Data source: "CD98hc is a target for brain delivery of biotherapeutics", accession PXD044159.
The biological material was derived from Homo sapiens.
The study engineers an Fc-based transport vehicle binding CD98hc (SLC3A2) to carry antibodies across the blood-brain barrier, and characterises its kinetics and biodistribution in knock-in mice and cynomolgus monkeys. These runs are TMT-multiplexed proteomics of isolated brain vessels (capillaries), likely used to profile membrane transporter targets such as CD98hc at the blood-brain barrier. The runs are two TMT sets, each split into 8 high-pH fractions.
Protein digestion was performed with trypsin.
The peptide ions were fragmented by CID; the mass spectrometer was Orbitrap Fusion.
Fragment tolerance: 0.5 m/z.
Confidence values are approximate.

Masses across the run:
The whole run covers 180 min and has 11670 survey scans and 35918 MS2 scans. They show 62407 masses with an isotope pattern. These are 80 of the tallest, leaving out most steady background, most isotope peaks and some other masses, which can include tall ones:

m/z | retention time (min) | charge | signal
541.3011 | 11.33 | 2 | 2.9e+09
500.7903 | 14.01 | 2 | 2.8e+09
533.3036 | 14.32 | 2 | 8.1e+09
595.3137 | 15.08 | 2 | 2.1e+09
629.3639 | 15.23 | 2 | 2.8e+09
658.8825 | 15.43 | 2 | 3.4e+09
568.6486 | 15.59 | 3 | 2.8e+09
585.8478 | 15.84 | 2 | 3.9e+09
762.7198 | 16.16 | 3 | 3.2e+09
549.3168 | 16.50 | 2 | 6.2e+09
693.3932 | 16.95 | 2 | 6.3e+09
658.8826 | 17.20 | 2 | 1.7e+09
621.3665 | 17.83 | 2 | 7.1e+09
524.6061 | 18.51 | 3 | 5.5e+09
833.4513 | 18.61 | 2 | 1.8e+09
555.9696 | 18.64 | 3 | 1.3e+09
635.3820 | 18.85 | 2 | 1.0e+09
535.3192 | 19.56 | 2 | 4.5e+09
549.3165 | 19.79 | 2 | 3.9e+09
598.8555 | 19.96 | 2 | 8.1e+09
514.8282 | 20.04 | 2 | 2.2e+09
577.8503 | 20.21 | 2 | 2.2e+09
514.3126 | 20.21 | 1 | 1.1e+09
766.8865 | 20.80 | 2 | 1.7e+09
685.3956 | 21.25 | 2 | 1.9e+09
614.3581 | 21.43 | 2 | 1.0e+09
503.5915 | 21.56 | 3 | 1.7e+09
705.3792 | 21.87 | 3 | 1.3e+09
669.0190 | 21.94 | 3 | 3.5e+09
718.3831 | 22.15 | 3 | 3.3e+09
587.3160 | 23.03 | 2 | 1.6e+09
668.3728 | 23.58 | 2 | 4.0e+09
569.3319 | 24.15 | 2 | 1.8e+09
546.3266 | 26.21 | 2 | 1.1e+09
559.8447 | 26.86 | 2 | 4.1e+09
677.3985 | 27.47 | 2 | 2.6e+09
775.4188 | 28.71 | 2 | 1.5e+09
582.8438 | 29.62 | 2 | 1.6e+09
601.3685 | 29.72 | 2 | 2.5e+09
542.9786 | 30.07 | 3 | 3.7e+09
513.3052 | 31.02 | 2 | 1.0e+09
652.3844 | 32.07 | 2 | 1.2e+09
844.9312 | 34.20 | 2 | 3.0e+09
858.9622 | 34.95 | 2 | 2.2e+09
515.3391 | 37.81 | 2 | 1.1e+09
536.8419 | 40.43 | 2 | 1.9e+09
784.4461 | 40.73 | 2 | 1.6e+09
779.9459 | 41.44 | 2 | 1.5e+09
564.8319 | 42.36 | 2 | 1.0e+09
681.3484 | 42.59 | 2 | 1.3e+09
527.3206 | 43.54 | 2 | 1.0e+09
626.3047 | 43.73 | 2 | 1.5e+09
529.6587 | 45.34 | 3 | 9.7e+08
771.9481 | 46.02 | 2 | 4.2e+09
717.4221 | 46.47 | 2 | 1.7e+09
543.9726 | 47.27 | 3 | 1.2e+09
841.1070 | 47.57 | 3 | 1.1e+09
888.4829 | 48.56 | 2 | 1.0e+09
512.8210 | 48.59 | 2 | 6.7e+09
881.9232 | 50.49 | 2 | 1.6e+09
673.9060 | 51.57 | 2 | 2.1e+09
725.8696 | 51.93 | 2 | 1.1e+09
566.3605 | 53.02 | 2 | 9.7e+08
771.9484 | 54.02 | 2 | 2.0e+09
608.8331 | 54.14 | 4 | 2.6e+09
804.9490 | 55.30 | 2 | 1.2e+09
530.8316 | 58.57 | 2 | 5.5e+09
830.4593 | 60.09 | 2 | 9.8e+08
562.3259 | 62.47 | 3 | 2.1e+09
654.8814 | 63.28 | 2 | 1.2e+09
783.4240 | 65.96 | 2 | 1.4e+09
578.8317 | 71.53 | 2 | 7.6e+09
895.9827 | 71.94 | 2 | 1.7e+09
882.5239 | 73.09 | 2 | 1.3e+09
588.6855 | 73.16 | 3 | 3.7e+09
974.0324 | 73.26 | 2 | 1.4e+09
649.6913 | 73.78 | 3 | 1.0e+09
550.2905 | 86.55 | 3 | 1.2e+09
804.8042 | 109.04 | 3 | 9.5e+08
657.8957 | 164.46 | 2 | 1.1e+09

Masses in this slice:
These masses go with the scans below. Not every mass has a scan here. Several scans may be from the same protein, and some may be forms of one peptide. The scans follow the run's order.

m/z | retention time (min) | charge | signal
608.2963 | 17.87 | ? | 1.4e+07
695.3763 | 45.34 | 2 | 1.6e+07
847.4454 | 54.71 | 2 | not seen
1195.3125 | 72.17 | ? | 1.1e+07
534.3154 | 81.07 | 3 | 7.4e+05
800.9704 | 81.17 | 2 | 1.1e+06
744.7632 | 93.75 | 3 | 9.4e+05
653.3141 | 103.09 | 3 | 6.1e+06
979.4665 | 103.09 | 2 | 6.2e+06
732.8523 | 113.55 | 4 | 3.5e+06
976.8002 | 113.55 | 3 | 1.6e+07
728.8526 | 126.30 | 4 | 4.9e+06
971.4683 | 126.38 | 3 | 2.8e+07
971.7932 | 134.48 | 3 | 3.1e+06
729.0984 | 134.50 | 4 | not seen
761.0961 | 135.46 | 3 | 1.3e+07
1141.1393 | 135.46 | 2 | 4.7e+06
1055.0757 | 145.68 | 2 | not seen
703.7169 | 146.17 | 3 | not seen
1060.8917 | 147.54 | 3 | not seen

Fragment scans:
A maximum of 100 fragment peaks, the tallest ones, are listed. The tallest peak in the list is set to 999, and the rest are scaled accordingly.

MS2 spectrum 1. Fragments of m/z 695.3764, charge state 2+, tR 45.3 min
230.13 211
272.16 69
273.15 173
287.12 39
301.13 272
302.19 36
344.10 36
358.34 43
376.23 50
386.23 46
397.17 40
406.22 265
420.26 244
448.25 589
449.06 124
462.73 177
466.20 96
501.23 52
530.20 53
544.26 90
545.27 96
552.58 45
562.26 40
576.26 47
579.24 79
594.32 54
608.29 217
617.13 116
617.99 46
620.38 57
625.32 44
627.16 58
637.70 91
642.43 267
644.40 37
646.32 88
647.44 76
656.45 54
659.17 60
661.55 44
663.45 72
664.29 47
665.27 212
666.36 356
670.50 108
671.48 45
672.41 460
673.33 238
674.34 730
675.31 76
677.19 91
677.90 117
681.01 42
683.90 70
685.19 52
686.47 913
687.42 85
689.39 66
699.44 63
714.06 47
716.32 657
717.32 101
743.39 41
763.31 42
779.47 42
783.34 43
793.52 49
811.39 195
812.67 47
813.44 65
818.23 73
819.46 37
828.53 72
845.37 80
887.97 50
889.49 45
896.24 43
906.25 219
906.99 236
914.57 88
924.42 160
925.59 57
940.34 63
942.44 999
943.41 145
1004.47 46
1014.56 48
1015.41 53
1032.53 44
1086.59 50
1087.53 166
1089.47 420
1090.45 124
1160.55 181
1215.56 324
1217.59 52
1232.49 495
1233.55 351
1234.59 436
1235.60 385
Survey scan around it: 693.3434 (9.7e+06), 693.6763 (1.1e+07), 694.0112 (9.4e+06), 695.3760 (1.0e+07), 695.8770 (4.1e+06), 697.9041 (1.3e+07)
Best candidate: (tmt)-AFPEHLYQR
P(correct): 0.99
From: Dihydropyrimidinase-related protein 1 (CRMP1, Q14194)
Peak labels:
ion	m/z
a1	273.15
b1	301.13
b5 2+	406.22
a2	420.26
b2	448.25
b2 iso1	449.06
b6 2+ or y7-H2O 2+	462.73
y3	466.20
b7 2+	544.26
b3	545.27
y4-NH3	562.26
y4	579.24
b8 2+	608.29
a4	646.32
b4	674.34
b4 iso1	675.31
precursor-H2O 2+	686.47
y5	716.32
y5 iso1	717.32
a5	783.34
b5	811.39
y6	845.37
b6	924.42
b6 iso1	925.59
y7	942.44
y7 iso1	943.41
b7	1087.53
y8	1089.47
y8 iso1	1090.45
b8	1215.56

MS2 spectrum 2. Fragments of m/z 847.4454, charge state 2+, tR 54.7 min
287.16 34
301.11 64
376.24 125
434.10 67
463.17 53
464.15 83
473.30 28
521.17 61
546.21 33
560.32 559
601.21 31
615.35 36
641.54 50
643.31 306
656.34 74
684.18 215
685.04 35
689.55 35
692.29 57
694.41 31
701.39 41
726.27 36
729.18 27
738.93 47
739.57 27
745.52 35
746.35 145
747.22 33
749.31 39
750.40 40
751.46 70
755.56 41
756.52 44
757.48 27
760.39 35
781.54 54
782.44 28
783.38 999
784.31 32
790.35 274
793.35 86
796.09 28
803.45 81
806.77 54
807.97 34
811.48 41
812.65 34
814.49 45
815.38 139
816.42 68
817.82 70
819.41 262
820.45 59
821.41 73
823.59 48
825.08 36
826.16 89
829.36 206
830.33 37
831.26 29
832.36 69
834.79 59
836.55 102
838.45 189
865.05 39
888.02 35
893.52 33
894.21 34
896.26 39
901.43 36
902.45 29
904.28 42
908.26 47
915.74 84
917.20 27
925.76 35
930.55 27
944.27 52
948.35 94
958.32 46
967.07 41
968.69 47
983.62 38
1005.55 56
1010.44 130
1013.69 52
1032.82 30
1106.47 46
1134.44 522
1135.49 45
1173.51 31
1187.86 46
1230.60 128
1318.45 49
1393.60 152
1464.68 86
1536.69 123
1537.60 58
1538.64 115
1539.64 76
Best candidate: (tmt)-AYGYYTGEPSK(tmt)
P(correct): 0.99
From: Glutathione S-transferase 3, mitochondrial (MGST3, O14880)
Peak labels:
ion	m/z
b1	301.11
y1	376.24
y2	463.17
b2	464.15
b3	521.17
y3	560.32
a4	656.34
b4	684.18
b4 iso1	685.04
y5	746.35
y5 iso1	747.22
a5	819.41
b5-H2O or y6-H2O	829.36
precursor-H2O 2+	838.45
b6	948.35
b7	1005.55
y7	1010.44
a8	1106.47
b8	1134.44
b8 iso1	1135.49
y8	1173.51
y9	1230.60
b10	1318.45
y10	1393.60

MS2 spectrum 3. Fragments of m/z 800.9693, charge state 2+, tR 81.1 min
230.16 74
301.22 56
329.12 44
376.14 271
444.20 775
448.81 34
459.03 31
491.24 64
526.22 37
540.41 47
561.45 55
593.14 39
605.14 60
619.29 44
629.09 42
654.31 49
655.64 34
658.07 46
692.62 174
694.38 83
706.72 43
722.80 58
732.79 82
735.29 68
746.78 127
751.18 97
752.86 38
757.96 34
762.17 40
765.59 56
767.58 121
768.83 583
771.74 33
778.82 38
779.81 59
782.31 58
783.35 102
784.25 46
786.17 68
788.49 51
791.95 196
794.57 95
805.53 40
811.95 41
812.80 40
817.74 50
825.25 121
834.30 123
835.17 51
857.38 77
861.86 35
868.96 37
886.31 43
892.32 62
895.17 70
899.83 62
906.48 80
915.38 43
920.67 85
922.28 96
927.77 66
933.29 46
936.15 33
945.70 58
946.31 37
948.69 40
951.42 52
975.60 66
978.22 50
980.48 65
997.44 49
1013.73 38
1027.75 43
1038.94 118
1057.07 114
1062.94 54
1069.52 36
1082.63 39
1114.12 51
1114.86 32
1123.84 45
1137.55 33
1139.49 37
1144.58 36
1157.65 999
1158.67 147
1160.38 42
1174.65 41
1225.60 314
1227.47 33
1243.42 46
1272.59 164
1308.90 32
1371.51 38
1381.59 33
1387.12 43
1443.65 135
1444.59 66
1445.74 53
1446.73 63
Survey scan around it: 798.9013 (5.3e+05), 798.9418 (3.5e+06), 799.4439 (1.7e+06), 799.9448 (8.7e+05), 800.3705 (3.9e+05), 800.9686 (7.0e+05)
Best candidate: (tmt)-VDPLLSQQDK(tmt)
P(correct): 0.95
From: Thrombospondin type-1 domain-containing protein 7A (THSD7A, Q9UPZ6)
Peak labels:
ion	m/z
a1	301.22
b1	329.12
y1	376.14
b2	444.20
y2	491.24
y3	619.29
b4	654.31
b5	767.58
precursor-H2O 2+	791.95
y5	834.30
y5 iso1	835.17
y8	1157.65
y8 iso1	1158.67
b9	1225.60
y9	1272.59

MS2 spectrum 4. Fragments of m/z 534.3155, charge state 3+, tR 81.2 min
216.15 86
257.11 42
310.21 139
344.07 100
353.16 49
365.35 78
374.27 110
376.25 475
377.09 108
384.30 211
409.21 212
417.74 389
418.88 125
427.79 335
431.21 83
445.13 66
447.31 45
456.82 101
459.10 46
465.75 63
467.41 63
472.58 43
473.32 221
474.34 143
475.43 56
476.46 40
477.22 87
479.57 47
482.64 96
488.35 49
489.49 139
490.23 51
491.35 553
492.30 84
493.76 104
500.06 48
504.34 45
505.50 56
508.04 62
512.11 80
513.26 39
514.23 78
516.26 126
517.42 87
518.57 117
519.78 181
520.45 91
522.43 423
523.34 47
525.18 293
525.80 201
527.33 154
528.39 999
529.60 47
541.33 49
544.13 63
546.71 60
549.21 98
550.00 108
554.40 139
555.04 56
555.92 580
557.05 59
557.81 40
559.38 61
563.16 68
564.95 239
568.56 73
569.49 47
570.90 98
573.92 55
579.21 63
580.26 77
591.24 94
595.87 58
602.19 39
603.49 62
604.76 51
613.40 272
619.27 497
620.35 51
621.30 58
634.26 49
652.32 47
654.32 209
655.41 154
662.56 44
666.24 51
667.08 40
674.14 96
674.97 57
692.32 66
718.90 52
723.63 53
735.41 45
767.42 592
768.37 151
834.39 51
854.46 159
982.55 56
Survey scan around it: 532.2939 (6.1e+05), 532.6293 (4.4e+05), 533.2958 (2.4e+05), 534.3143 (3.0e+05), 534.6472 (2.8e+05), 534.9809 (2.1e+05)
The same neutral mass as scan 3, at another charge and at about the same time. The peaks in common include that scan's b4, b5, y1, y2, y3 and y5.
Best candidate: (tmt)-VDPLLSQQDK(tmt)
P(correct): 0.99
From: Thrombospondin type-1 domain-containing protein 7A (THSD7A, Q9UPZ6)
Peak labels:
ion	m/z
y3 2+	310.21
y4 2+	374.27
y1	376.25
y1 iso1	377.09
b5 2+	384.30
y5 2+	417.74
b6 2+	427.79
y2	491.35
y2 iso1	492.30
precursor-H2O 3+	528.39
b3	541.33
b8 2+	555.92
b9 2+	613.40
y3	619.27
y3 iso1	620.35
b4	654.32
b5	767.42
b5 iso1	768.37
y5	834.39
b6	854.46
b7	982.55

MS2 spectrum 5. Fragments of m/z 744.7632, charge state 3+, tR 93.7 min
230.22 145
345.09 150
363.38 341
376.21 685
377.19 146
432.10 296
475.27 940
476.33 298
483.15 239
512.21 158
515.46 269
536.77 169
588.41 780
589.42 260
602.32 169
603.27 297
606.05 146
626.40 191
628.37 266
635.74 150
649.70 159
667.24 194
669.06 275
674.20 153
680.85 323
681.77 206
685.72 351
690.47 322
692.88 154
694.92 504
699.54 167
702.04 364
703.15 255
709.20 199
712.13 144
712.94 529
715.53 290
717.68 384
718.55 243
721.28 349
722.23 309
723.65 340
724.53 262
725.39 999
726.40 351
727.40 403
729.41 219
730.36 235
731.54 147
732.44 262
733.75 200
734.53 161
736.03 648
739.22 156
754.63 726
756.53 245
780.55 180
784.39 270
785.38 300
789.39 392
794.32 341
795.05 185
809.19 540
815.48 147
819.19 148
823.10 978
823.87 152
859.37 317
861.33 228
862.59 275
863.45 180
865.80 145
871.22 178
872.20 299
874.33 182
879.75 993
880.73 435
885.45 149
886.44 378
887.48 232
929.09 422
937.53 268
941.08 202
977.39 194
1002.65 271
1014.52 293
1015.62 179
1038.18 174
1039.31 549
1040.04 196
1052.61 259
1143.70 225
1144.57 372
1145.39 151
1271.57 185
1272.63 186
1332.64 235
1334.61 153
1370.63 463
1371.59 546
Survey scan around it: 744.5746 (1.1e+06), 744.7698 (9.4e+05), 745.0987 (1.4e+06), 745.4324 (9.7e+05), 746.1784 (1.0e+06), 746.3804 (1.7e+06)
Best candidate: (tmt)-EGVIGVTEEQVHHIVK(tmt)
P(correct): 0.99
From: SUN domain-containing protein 2 (SUN2, Q9UH99)
Peak labels:
ion	m/z
y4 2+	363.38
y1	376.21
y1 iso1	377.19
y2	475.27
y2 iso1	476.33
y3	588.41
y3 iso1	589.42
b4	628.37
b11 2+	685.72
y4	725.39
y4 iso1	726.40
b12 2+	754.63
b6	784.39
b13 2+	823.10
y13 2+	859.37
y5	862.59
y5 iso1	863.45
b14 2+	879.75
b7	885.45
b15 2+	929.09
y15 2+	937.53
b8	1014.52
b8 iso1	1015.62
b9	1143.70
b10	1271.57
b10 iso1	1272.63
b11	1370.63

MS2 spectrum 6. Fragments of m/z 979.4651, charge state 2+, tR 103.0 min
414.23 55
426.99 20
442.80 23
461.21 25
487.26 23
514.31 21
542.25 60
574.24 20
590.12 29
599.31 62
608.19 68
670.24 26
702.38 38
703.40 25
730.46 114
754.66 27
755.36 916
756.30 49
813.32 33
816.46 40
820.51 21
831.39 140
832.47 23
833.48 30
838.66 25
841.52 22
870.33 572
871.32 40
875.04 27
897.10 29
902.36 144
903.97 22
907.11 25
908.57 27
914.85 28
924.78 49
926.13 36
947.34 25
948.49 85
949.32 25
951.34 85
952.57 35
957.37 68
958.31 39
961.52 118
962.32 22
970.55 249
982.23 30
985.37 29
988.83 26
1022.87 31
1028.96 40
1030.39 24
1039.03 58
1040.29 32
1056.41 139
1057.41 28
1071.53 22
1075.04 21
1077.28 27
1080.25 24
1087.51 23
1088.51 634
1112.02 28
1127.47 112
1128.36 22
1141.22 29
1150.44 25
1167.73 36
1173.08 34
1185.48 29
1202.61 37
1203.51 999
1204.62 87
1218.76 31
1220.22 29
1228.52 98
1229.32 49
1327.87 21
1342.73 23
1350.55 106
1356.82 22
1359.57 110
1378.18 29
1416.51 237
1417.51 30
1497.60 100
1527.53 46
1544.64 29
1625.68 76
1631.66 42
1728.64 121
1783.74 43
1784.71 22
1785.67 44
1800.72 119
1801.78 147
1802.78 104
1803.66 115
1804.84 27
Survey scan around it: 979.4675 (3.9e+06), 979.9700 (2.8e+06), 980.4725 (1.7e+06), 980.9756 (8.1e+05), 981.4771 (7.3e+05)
Best candidate: (tmt)-PSQGMTAADDFFQGTR
P(correct): 0.99
From: Dihydropyrimidinase-related protein 1 (CRMP1, Q14194)
Peak labels:
ion	m/z
b2	414.23
y4	461.21
a3	514.31
b3	542.25
b4	599.31
y5	608.19
a5	702.38
b5	730.46
y6	755.36
y6 iso1	756.30
b6-H2O	813.32
b6	831.39
b6 iso1	832.47
y7	870.33
y7 iso1	871.32
b7	902.36
precursor-H2O 2+	970.55
y8	985.37
y9	1056.41
y9 iso1	1057.41
b9-NH3	1071.53
b9	1088.51
y10	1127.47
y10 iso1	1128.36
b10-H2O	1185.48
b10	1203.51
b10 iso1	1204.62
y11	1228.52
b11	1350.55
y12	1359.57
y13	1416.51
y13 iso1	1417.51
b12	1497.60
y14	1544.64
b13	1625.68
y15	1631.66
b15	1783.74
b15 iso1	1784.71

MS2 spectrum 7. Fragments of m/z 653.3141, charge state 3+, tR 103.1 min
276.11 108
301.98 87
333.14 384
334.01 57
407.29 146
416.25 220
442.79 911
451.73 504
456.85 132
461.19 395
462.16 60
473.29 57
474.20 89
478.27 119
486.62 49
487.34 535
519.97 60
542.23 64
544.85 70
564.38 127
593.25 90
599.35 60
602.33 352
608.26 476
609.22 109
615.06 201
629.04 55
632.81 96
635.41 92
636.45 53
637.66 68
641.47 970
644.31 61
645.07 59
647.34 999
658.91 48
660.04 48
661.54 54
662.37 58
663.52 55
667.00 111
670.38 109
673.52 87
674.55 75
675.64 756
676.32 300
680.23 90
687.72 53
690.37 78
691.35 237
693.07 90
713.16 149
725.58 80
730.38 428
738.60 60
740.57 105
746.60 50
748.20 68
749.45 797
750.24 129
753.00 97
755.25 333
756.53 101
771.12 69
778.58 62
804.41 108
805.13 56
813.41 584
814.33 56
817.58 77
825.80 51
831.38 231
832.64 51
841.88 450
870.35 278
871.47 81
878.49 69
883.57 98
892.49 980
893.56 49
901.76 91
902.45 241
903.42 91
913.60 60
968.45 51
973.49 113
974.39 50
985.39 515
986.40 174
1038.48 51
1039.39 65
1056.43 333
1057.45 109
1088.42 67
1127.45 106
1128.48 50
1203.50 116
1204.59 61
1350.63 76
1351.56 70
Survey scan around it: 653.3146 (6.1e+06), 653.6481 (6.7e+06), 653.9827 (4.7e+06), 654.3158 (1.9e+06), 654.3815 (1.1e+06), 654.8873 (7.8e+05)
The same neutral mass as scan 6, at another charge and at about the same time. Recurring here: scan 6's b11, y4, y5, y6, y7, y8, y9 and y10.
Best candidate: (tmt)-PSQGMTAADDFFQGTR
P(correct): 0.99
From: Dihydropyrimidinase-related protein 1 (CRMP1, Q14194)
Peak labels:
ion	m/z
y2	276.11
y3	333.14
b6 2+	416.25
b7 2+	451.73
y4	461.19
y4 iso1	462.16
b8-H2O 2+	478.27
b8 2+	487.34
b3	542.23
b9 2+	544.85
y10 2+	564.38
b10-H2O 2+	593.25
b4	599.35
b10 2+	602.33
y5	608.26
y5 iso1	609.22
y11 2+	615.06
precursor-H2O 3+	647.34
b11-H2O 2+	667.00
b11 2+	675.64
y12 2+	680.23
b5	730.38
b12 2+	749.45
y6	755.25
b13-H2O 2+	804.41
b13 2+ or b6-H2O	813.41
b6	831.38
b14 2+	841.88
y7	870.35
y7 iso1	871.47
b15-H2O 2+	883.57
b15 2+	892.49
b7	902.45
b7 iso1	903.42
b8	973.49
b8 iso1	974.39
y8	985.39
y8 iso1	986.40
y9-NH3	1039.39
y9	1056.43
y9 iso1	1057.45
b9	1088.42
y10	1127.45
y10 iso1	1128.48
b10	1203.50
b10 iso1	1204.59
b11	1350.63
b11 iso1	1351.56

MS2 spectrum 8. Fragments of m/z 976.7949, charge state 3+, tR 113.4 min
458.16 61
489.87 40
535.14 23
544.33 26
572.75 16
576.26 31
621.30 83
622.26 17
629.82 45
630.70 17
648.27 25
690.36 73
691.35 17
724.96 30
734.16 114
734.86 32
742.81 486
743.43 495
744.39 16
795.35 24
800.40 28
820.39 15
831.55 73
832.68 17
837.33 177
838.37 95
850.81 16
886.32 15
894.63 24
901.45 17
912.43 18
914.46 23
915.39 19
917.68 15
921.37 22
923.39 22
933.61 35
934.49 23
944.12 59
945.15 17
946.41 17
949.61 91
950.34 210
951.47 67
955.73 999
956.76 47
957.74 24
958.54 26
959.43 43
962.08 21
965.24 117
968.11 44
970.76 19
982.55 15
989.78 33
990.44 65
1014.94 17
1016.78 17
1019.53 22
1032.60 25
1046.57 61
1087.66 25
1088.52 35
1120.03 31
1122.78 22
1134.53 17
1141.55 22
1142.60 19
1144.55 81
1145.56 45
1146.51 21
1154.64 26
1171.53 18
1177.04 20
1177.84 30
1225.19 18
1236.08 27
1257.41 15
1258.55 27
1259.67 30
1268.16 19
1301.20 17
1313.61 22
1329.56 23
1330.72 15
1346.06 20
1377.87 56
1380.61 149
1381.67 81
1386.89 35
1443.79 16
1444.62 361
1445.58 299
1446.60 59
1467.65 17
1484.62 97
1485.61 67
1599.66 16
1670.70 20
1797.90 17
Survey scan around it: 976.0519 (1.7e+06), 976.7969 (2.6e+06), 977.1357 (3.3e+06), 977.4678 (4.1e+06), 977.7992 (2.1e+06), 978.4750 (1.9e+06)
Best candidate: (tmt)-VEYPIM(ox)YSTDPENGHIFNC(cam)IQR
P(correct): 0.90
From: Glutathione S-transferase 3, mitochondrial (MGST3, O14880)
Peak labels:
ion	m/z
b2	458.16
y8 2+	544.33
y4	576.26
b3	621.30
b3 iso1	622.26
y10 2+	629.82
y12-H2O 2+ or y12-NH3 2+	734.16
y12 2+	742.81
y13 2+	800.40
b5	831.55
b5 iso1	832.68
y6	837.33
y6 iso1	838.37
b14 2+	921.37
y7	950.34
y7 iso1	951.47
b16 2+	1046.57
b17 2+	1120.03
b7	1141.55
b7 iso1	1142.60
y9	1144.55
y9 iso1	1145.56
y19 2+	1154.64
y20 2+	1236.08
y10	1258.55
b20 2+	1313.61
b9	1329.56
b9 iso1	1330.72
b10	1444.62
b10 iso1	1445.58
y12	1484.62
y12 iso1	1485.61
y13	1599.66
b12	1670.70

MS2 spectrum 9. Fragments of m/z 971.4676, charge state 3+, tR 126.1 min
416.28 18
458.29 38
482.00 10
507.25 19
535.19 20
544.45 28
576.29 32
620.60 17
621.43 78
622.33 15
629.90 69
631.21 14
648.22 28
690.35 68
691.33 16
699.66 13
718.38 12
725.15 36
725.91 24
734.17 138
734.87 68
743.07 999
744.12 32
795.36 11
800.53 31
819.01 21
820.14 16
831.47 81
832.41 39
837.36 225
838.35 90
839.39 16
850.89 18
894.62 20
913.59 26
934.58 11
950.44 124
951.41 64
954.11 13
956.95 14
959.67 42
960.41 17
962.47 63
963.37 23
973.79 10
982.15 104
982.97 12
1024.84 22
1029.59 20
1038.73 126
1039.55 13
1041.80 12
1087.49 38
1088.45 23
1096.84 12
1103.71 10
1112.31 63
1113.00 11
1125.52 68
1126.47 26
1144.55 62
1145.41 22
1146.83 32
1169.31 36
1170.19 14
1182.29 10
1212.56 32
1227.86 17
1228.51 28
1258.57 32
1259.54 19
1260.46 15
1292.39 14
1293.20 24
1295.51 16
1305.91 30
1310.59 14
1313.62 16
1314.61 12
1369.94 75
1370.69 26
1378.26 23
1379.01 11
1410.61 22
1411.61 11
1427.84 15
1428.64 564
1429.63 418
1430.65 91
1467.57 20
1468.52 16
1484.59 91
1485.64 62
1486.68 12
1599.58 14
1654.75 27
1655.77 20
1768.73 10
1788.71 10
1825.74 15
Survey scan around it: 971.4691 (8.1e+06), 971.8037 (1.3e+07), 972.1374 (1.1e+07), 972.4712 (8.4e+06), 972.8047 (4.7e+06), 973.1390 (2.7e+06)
Compared with scan 8, this peptide measures about 15.98 Da lighter. Recurring here: that scan's y7, y8 2+, y9, y10, y10 2+, y12, y12 2+ and y13 2+. Moved by the same mass, divided by the ion's charge: that scan's b7 to 1125.52, b10 to 1428.64, b12 to 1654.75, b14 2+ to 913.59, b16 2+ to 1038.73.
Best candidate: (tmt)-VEYPIMYSTDPENGHIFNC(cam)IQR
P(correct): 0.99
From: Glutathione S-transferase 3, mitochondrial (MGST3, O14880)
Peak labels:
ion	m/z
b2	458.29
y8 2+	544.45
y4	576.29
b3	621.43
b3 iso1	622.33
y10 2+	629.90
y12-H2O 2+ or y12-NH3 2+	734.17
y12 2+	743.07
y13 2+	800.53
b5	831.47
b5 iso1	832.41
y6	837.36
y6 iso1	838.35
y15 2+	894.62
b14 2+	913.59
y7	950.44
y7 iso1	951.41
b6	962.47
b6 iso1	963.37
b15 2+	982.15
b16-H2O 2+	1029.59
b16 2+	1038.73
y8	1087.49
y8 iso1	1088.45
b7	1125.52
b7 iso1	1126.47
y9	1144.55
y9 iso1	1145.41
b18 2+	1169.31
b8	1212.56
y20 2+	1228.51
y10	1258.57
y10 iso1	1259.54
b10-H2O	1410.61
b10-H2O iso1	1411.61
b10	1428.64
b10 iso1	1429.63
y12	1484.59
y12 iso1	1485.64
b12	1654.75
b12 iso1	1655.77

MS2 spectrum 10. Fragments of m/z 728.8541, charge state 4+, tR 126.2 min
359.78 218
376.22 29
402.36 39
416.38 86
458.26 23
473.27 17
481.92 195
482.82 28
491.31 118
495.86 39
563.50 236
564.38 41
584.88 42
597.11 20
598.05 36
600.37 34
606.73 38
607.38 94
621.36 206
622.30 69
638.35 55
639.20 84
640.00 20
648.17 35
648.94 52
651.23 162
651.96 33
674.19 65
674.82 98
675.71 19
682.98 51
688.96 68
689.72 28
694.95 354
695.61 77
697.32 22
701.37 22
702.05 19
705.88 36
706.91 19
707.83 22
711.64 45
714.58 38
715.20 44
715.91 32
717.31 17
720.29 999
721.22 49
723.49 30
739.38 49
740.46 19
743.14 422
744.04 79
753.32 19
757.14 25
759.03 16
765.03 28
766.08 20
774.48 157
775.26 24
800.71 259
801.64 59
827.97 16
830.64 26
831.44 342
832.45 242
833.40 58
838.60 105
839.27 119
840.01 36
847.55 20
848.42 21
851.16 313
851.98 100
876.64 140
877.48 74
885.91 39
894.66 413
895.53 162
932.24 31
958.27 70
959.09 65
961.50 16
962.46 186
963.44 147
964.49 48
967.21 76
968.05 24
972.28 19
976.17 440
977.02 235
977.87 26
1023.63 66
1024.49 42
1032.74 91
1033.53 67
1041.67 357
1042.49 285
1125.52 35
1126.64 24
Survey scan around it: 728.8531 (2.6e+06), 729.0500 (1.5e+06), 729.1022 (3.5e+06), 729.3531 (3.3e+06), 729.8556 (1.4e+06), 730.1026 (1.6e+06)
The same neutral mass as scan 9, in a different charge state and at about the same time. Recurring here: scan 9's b2, b3, b5, b6, b7, y12 2+, y13 2+ and y15 2+.
Best candidate: (tmt)-VEYPIMYSTDPENGHIFNC(cam)IQR
P(correct): 0.90
From: Glutathione S-transferase 3, mitochondrial (MGST3, O14880)
Peak labels:
ion	m/z
b4 2+	359.78
y3	416.38
b2	458.26
b6 2+	481.92
b7 2+	563.50
b3	621.36
b3 iso1	622.30
y16 3+	651.23
y12 2+	743.14
y13 2+	800.71
b5	831.44
y14 2+	851.16
y15 2+	894.66
b6	962.46
y16 2+	976.17
y17 2+	1041.67
b7	1125.52
b7 iso1	1126.64

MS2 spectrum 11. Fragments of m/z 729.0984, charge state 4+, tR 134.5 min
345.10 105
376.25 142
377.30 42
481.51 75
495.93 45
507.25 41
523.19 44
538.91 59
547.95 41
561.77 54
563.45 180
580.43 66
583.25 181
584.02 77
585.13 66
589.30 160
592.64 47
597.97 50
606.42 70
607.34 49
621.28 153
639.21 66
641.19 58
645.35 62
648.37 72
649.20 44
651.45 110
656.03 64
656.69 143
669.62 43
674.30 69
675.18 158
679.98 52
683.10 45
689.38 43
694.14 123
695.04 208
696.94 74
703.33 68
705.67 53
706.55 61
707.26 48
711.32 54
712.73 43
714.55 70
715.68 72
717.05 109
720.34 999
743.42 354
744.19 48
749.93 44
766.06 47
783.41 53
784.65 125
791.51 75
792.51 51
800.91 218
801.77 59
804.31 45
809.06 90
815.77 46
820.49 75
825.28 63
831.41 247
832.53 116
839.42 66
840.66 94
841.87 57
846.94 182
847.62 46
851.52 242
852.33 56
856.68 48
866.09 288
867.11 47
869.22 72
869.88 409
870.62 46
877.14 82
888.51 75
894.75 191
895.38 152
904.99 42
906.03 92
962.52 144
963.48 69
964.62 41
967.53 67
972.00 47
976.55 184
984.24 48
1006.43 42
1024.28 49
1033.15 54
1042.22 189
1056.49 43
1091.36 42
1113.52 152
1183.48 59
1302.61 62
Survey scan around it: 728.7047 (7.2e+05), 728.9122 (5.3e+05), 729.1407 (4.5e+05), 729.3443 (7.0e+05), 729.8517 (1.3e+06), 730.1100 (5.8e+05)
Best candidate: (tmt)-VEYPIMYSTDPEN(deam)GHIFNC(cam)IQR
P(correct): 0.40
Lower-ranked matches: (tmt)-VEYPIMYSTDPENGHIFNC(cam)IQ(deam)R, 0.15; (tmt)-VEYPIMYSTDPENGHIFN(deam)C(cam)IQR, 0.15; something unlisted, 0.30
From: Glutathione S-transferase 3, mitochondrial (MGST3, O14880), if the peptide is right
Peak labels (top candidate):
ion	m/z
b7 2+	563.45
b3	621.28
y16 3+	651.45
y11 2+ or y17 3+	695.04
y12 2+	743.42
y13 2+	800.91
b5	831.41
b5 iso1	832.53
y14 2+	851.52
y15 2+	894.75
b6	962.52
b6 iso1	963.48
y16 2+	976.55
y17 2+	1042.22

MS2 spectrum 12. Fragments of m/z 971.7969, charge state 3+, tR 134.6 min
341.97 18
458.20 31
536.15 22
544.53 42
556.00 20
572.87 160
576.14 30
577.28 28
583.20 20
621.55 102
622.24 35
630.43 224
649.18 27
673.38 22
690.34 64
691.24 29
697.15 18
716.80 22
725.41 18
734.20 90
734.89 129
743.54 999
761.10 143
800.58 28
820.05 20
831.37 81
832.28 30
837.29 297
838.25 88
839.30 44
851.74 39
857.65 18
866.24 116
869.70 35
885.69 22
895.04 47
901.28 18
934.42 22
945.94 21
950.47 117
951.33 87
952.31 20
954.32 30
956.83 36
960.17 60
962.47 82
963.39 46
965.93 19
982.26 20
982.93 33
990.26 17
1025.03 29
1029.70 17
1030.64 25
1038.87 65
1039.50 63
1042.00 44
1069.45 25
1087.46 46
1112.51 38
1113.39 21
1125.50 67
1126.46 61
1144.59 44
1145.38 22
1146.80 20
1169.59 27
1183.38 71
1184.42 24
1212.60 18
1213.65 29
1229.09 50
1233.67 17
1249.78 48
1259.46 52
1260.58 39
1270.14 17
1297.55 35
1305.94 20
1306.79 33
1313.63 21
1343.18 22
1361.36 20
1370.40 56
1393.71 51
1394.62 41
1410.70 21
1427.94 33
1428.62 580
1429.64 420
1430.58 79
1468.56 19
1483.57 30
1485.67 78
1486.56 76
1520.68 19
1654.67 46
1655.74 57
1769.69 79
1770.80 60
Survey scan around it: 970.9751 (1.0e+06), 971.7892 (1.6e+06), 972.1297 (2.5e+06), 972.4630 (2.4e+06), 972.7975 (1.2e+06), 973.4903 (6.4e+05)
Compared with scan 10, the neutral mass is about 0.98 Da heavier. Recurring here: that scan's b2, b5, b6, b7, y12 2+, y15 2+ and y17 2+.
Best candidate: (tmt)-VEYPIMYSTDPEN(deam)GHIFNC(cam)IQR
P(correct): 0.99
From: Glutathione S-transferase 3, mitochondrial (MGST3, O14880)
Peak labels:
ion	m/z
b2	458.20
y9 2+	572.87
y4	576.14
y10 2+	630.43
y12-H2O 2+	734.20
y12 2+	743.54
b5	831.37
b5 iso1	832.28
y6	837.29
y6 iso1	838.25
y15 2+	895.04
y7	950.47
y7 iso1	951.33
b6	962.47
b6 iso1	963.39
y17 2+	1042.00
y8-H2O	1069.45
y8	1087.46
b17 2+	1112.51
b7	1125.50
y9	1144.59
b18 2+	1169.59
b8	1212.60
y10	1259.46
y10 iso1	1260.58
b9	1313.63
b10-H2O	1410.70
b10	1428.62
b10 iso1	1429.64
y12	1485.67
y12 iso1	1486.56
b12	1654.67
b12 iso1	1655.74
b13	1769.69
b13 iso1	1770.80

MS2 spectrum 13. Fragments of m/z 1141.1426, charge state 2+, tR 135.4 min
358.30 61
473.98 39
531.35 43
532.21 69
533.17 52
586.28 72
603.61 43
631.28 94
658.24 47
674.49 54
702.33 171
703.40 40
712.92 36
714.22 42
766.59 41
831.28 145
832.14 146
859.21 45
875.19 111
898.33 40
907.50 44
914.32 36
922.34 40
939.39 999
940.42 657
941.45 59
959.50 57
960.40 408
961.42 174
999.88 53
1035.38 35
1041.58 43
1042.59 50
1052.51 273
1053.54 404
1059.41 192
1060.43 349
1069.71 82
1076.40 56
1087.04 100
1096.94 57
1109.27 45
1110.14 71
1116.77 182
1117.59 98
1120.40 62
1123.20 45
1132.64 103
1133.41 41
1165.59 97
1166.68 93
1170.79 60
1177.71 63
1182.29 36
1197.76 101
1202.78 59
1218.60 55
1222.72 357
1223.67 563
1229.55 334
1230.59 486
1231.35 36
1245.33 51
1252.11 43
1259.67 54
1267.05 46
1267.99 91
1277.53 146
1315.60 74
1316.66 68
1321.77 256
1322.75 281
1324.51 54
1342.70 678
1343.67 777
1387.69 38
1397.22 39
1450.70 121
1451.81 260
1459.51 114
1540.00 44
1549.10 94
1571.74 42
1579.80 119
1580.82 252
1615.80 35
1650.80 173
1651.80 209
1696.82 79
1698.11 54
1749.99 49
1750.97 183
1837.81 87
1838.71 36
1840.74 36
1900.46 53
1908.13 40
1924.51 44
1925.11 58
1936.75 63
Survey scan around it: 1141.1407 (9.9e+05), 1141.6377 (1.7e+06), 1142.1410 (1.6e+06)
Best candidate: (tmt)-QSSVAEEVGLLPQQIQAVR
P(correct): 0.99
From: SUN domain-containing protein 2 (SUN2, Q9UH99)
Peak labels:
ion	m/z
b3	532.21
y5	586.28
b4	631.28
b5	702.33
b5 iso1	703.40
y6	714.22
b6	831.28
y8-NH3	922.34
y8	939.39
y8 iso1	940.42
b7	960.40
b7 iso1	961.42
b8-H2O	1041.58
b8-NH3	1042.59
y9	1052.51
b8	1059.41
y10	1165.59
y11	1222.72
b10	1229.55
y12	1321.77
b11	1342.70
y13	1450.70
y14	1579.80
y15	1650.80
y15 iso1	1651.80
y16	1749.99

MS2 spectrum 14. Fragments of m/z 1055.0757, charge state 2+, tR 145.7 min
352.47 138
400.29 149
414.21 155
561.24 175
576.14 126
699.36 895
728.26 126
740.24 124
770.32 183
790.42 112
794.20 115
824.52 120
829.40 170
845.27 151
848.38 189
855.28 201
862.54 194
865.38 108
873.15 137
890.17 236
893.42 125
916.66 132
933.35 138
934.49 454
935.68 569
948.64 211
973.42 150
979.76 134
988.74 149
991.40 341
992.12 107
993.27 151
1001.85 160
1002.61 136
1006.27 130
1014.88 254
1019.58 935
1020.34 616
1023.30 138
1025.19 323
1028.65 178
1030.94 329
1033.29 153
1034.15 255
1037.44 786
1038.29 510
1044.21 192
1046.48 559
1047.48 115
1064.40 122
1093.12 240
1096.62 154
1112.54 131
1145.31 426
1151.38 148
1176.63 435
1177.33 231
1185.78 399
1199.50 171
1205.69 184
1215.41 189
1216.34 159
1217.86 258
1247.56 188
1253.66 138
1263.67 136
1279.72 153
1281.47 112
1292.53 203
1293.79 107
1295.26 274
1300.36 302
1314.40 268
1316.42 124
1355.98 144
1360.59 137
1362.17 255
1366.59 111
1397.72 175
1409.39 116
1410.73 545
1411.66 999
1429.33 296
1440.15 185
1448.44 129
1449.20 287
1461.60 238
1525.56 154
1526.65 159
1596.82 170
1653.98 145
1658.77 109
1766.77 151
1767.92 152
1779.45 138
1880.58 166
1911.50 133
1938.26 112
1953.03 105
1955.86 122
Best candidate: (tmt)-IGLADYALESGGASVISTR
P(correct): 0.99
From: SUN domain-containing protein 2 (SUN2, Q9UH99)
Peak labels:
ion	m/z
b2	400.29
b5	699.36
y8	790.42
b6	862.54
y10	934.49
b8-H2O	1028.65
y12	1176.63
y13	1247.56
y14	1410.73
y16	1596.82
y18	1766.77
y18 iso1	1767.92

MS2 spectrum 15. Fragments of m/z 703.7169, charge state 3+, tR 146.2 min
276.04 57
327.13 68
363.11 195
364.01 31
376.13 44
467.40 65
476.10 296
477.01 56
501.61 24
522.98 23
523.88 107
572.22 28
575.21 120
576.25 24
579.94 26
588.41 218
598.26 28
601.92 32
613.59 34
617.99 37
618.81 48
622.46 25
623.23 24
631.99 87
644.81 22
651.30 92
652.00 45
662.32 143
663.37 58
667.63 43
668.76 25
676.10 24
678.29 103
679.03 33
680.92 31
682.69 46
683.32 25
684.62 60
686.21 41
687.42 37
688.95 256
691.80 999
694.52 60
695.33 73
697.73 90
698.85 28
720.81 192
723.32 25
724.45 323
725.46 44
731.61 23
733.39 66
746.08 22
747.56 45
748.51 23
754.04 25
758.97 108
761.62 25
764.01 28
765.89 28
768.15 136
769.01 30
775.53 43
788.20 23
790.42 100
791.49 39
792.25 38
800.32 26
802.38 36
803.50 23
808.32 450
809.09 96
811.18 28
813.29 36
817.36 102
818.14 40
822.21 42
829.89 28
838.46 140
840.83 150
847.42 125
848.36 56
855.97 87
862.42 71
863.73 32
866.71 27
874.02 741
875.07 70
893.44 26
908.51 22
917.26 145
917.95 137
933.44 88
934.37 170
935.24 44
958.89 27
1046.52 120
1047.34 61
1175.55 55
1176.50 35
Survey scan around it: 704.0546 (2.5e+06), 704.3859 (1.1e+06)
Same neutral mass as scan 14, in a different charge state and at about the same time. Recurring here: scan 14's b6, y8 and y10.
Best candidate: (tmt)-IGLADYALESGGASVISTR
P(correct): 0.99
From: SUN domain-containing protein 2 (SUN2, Q9UH99)
Peak labels:
ion	m/z
y2	276.04
y3	363.11
y3 iso1	364.01
y4	476.10
y4 iso1	477.01
y5	575.21
y5 iso1	576.25
b9 2+	588.41
b10 2+	631.99
b11-H2O 2+	651.30
y6	662.32
y6 iso1	663.37
b12 2+	688.95
precursor-H2O 3+	697.73
b13 2+	724.45
y7	733.39
b14-H2O 2+	758.97
b14 2+	768.15
y8	790.42
y8 iso1	791.49
b15-H2O 2+	808.32
b15 2+	817.36
y9	847.42
y9 iso1	848.36
b6	862.42
b16 2+	874.02
b17 2+	917.95
b7	933.44
y10	934.37
y10 iso1	935.24
b8	1046.52
b8 iso1	1047.34
b9	1175.55

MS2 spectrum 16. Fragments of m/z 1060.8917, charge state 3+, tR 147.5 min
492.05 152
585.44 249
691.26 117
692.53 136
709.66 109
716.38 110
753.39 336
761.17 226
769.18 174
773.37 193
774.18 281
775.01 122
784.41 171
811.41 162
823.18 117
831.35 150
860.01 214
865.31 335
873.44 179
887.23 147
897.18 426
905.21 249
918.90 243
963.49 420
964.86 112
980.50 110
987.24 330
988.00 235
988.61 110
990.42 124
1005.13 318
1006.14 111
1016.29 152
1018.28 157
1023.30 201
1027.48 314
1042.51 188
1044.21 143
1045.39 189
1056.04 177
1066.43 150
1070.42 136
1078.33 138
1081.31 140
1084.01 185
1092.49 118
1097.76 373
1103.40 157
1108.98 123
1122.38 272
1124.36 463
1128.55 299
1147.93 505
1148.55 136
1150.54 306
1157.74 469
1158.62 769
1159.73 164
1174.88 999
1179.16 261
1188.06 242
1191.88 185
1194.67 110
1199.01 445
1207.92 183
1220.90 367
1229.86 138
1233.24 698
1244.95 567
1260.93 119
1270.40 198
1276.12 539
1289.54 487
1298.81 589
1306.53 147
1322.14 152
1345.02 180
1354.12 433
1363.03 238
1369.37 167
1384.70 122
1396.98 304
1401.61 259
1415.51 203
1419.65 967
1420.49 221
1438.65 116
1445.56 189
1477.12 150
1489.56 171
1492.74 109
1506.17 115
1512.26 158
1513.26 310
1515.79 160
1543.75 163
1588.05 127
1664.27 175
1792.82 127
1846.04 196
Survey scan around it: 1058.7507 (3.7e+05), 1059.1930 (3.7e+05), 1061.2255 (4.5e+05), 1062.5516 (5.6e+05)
Best candidate: (tmt)-ILEMGITGPEGHALSRPEELEAEAVFR
P(correct): 0.99
From: Dihydropyrimidinase-related protein 1 (CRMP1, Q14194)
Peak labels:
ion	m/z
b3	585.44
y6	692.53
b4	716.38
b5	773.37
b23 3+	897.18
y20 2+	1097.76
b19 2+	1124.36
y21 2+	1147.93
y23 2+	1233.24
b21 2+	1244.95
y11	1289.54
y24 2+	1298.81
y25 2+	1363.03
y26 2+	1419.65
y12	1445.56

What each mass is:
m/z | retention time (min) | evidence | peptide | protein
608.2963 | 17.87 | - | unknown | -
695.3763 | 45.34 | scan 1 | (tmt)-AFPEHLYQR | CRMP1
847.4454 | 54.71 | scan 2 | (tmt)-AYGYYTGEPSK(tmt) | MGST3
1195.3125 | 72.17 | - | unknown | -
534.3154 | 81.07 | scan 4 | (tmt)-VDPLLSQQDK(tmt) | THSD7A
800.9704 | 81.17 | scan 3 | (tmt)-VDPLLSQQDK(tmt) | THSD7A
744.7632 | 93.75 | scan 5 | (tmt)-EGVIGVTEEQVHHIVK(tmt) | SUN2
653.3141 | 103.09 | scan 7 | (tmt)-PSQGMTAADDFFQGTR | CRMP1
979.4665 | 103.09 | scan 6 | (tmt)-PSQGMTAADDFFQGTR | CRMP1
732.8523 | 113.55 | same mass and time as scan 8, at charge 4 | (tmt)-VEYPIM(ox)YSTDPENGHIFNC(cam)IQR | MGST3
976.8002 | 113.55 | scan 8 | (tmt)-VEYPIM(ox)YSTDPENGHIFNC(cam)IQR | MGST3
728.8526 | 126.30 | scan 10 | (tmt)-VEYPIMYSTDPENGHIFNC(cam)IQR | MGST3
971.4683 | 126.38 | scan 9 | (tmt)-VEYPIMYSTDPENGHIFNC(cam)IQR | MGST3
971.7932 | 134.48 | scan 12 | (tmt)-VEYPIMYSTDPEN(deam)GHIFNC(cam)IQR | MGST3
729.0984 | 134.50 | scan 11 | (tmt)-VEYPIMYSTDPEN(deam)GHIFNC(cam)IQR (only a guess) | MGST3, if the peptide is right
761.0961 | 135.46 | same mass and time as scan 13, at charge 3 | (tmt)-QSSVAEEVGLLPQQIQAVR | SUN2
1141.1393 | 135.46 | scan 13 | (tmt)-QSSVAEEVGLLPQQIQAVR | SUN2
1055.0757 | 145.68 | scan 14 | (tmt)-IGLADYALESGGASVISTR | SUN2
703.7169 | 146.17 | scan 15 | (tmt)-IGLADYALESGGASVISTR | SUN2
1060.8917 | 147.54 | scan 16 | (tmt)-ILEMGITGPEGHALSRPEELEAEAVFR | CRMP1

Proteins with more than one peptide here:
- Scans 1, 6, 7 and 16: 3 peptides of Dihydropyrimidinase-related protein 1 (CRMP1, Q14194). These scans cover residues 79-94, 212-238 and 473-481 of its 572 residues.
- Scans 2, 8, 9, 10 and 12: 2 peptides of Glutathione S-transferase 3, mitochondrial (MGST3, O14880). These scans cover residues 38-59 and 101-111 of its 152 residues. Scan 11 may belong here too.
- Scans 5, 13, 14 and 15: 3 peptides of SUN domain-containing protein 2 (SUN2, Q9UH99). These scans cover residues 432-450, 518-533 and 544-562 of its 717 residues.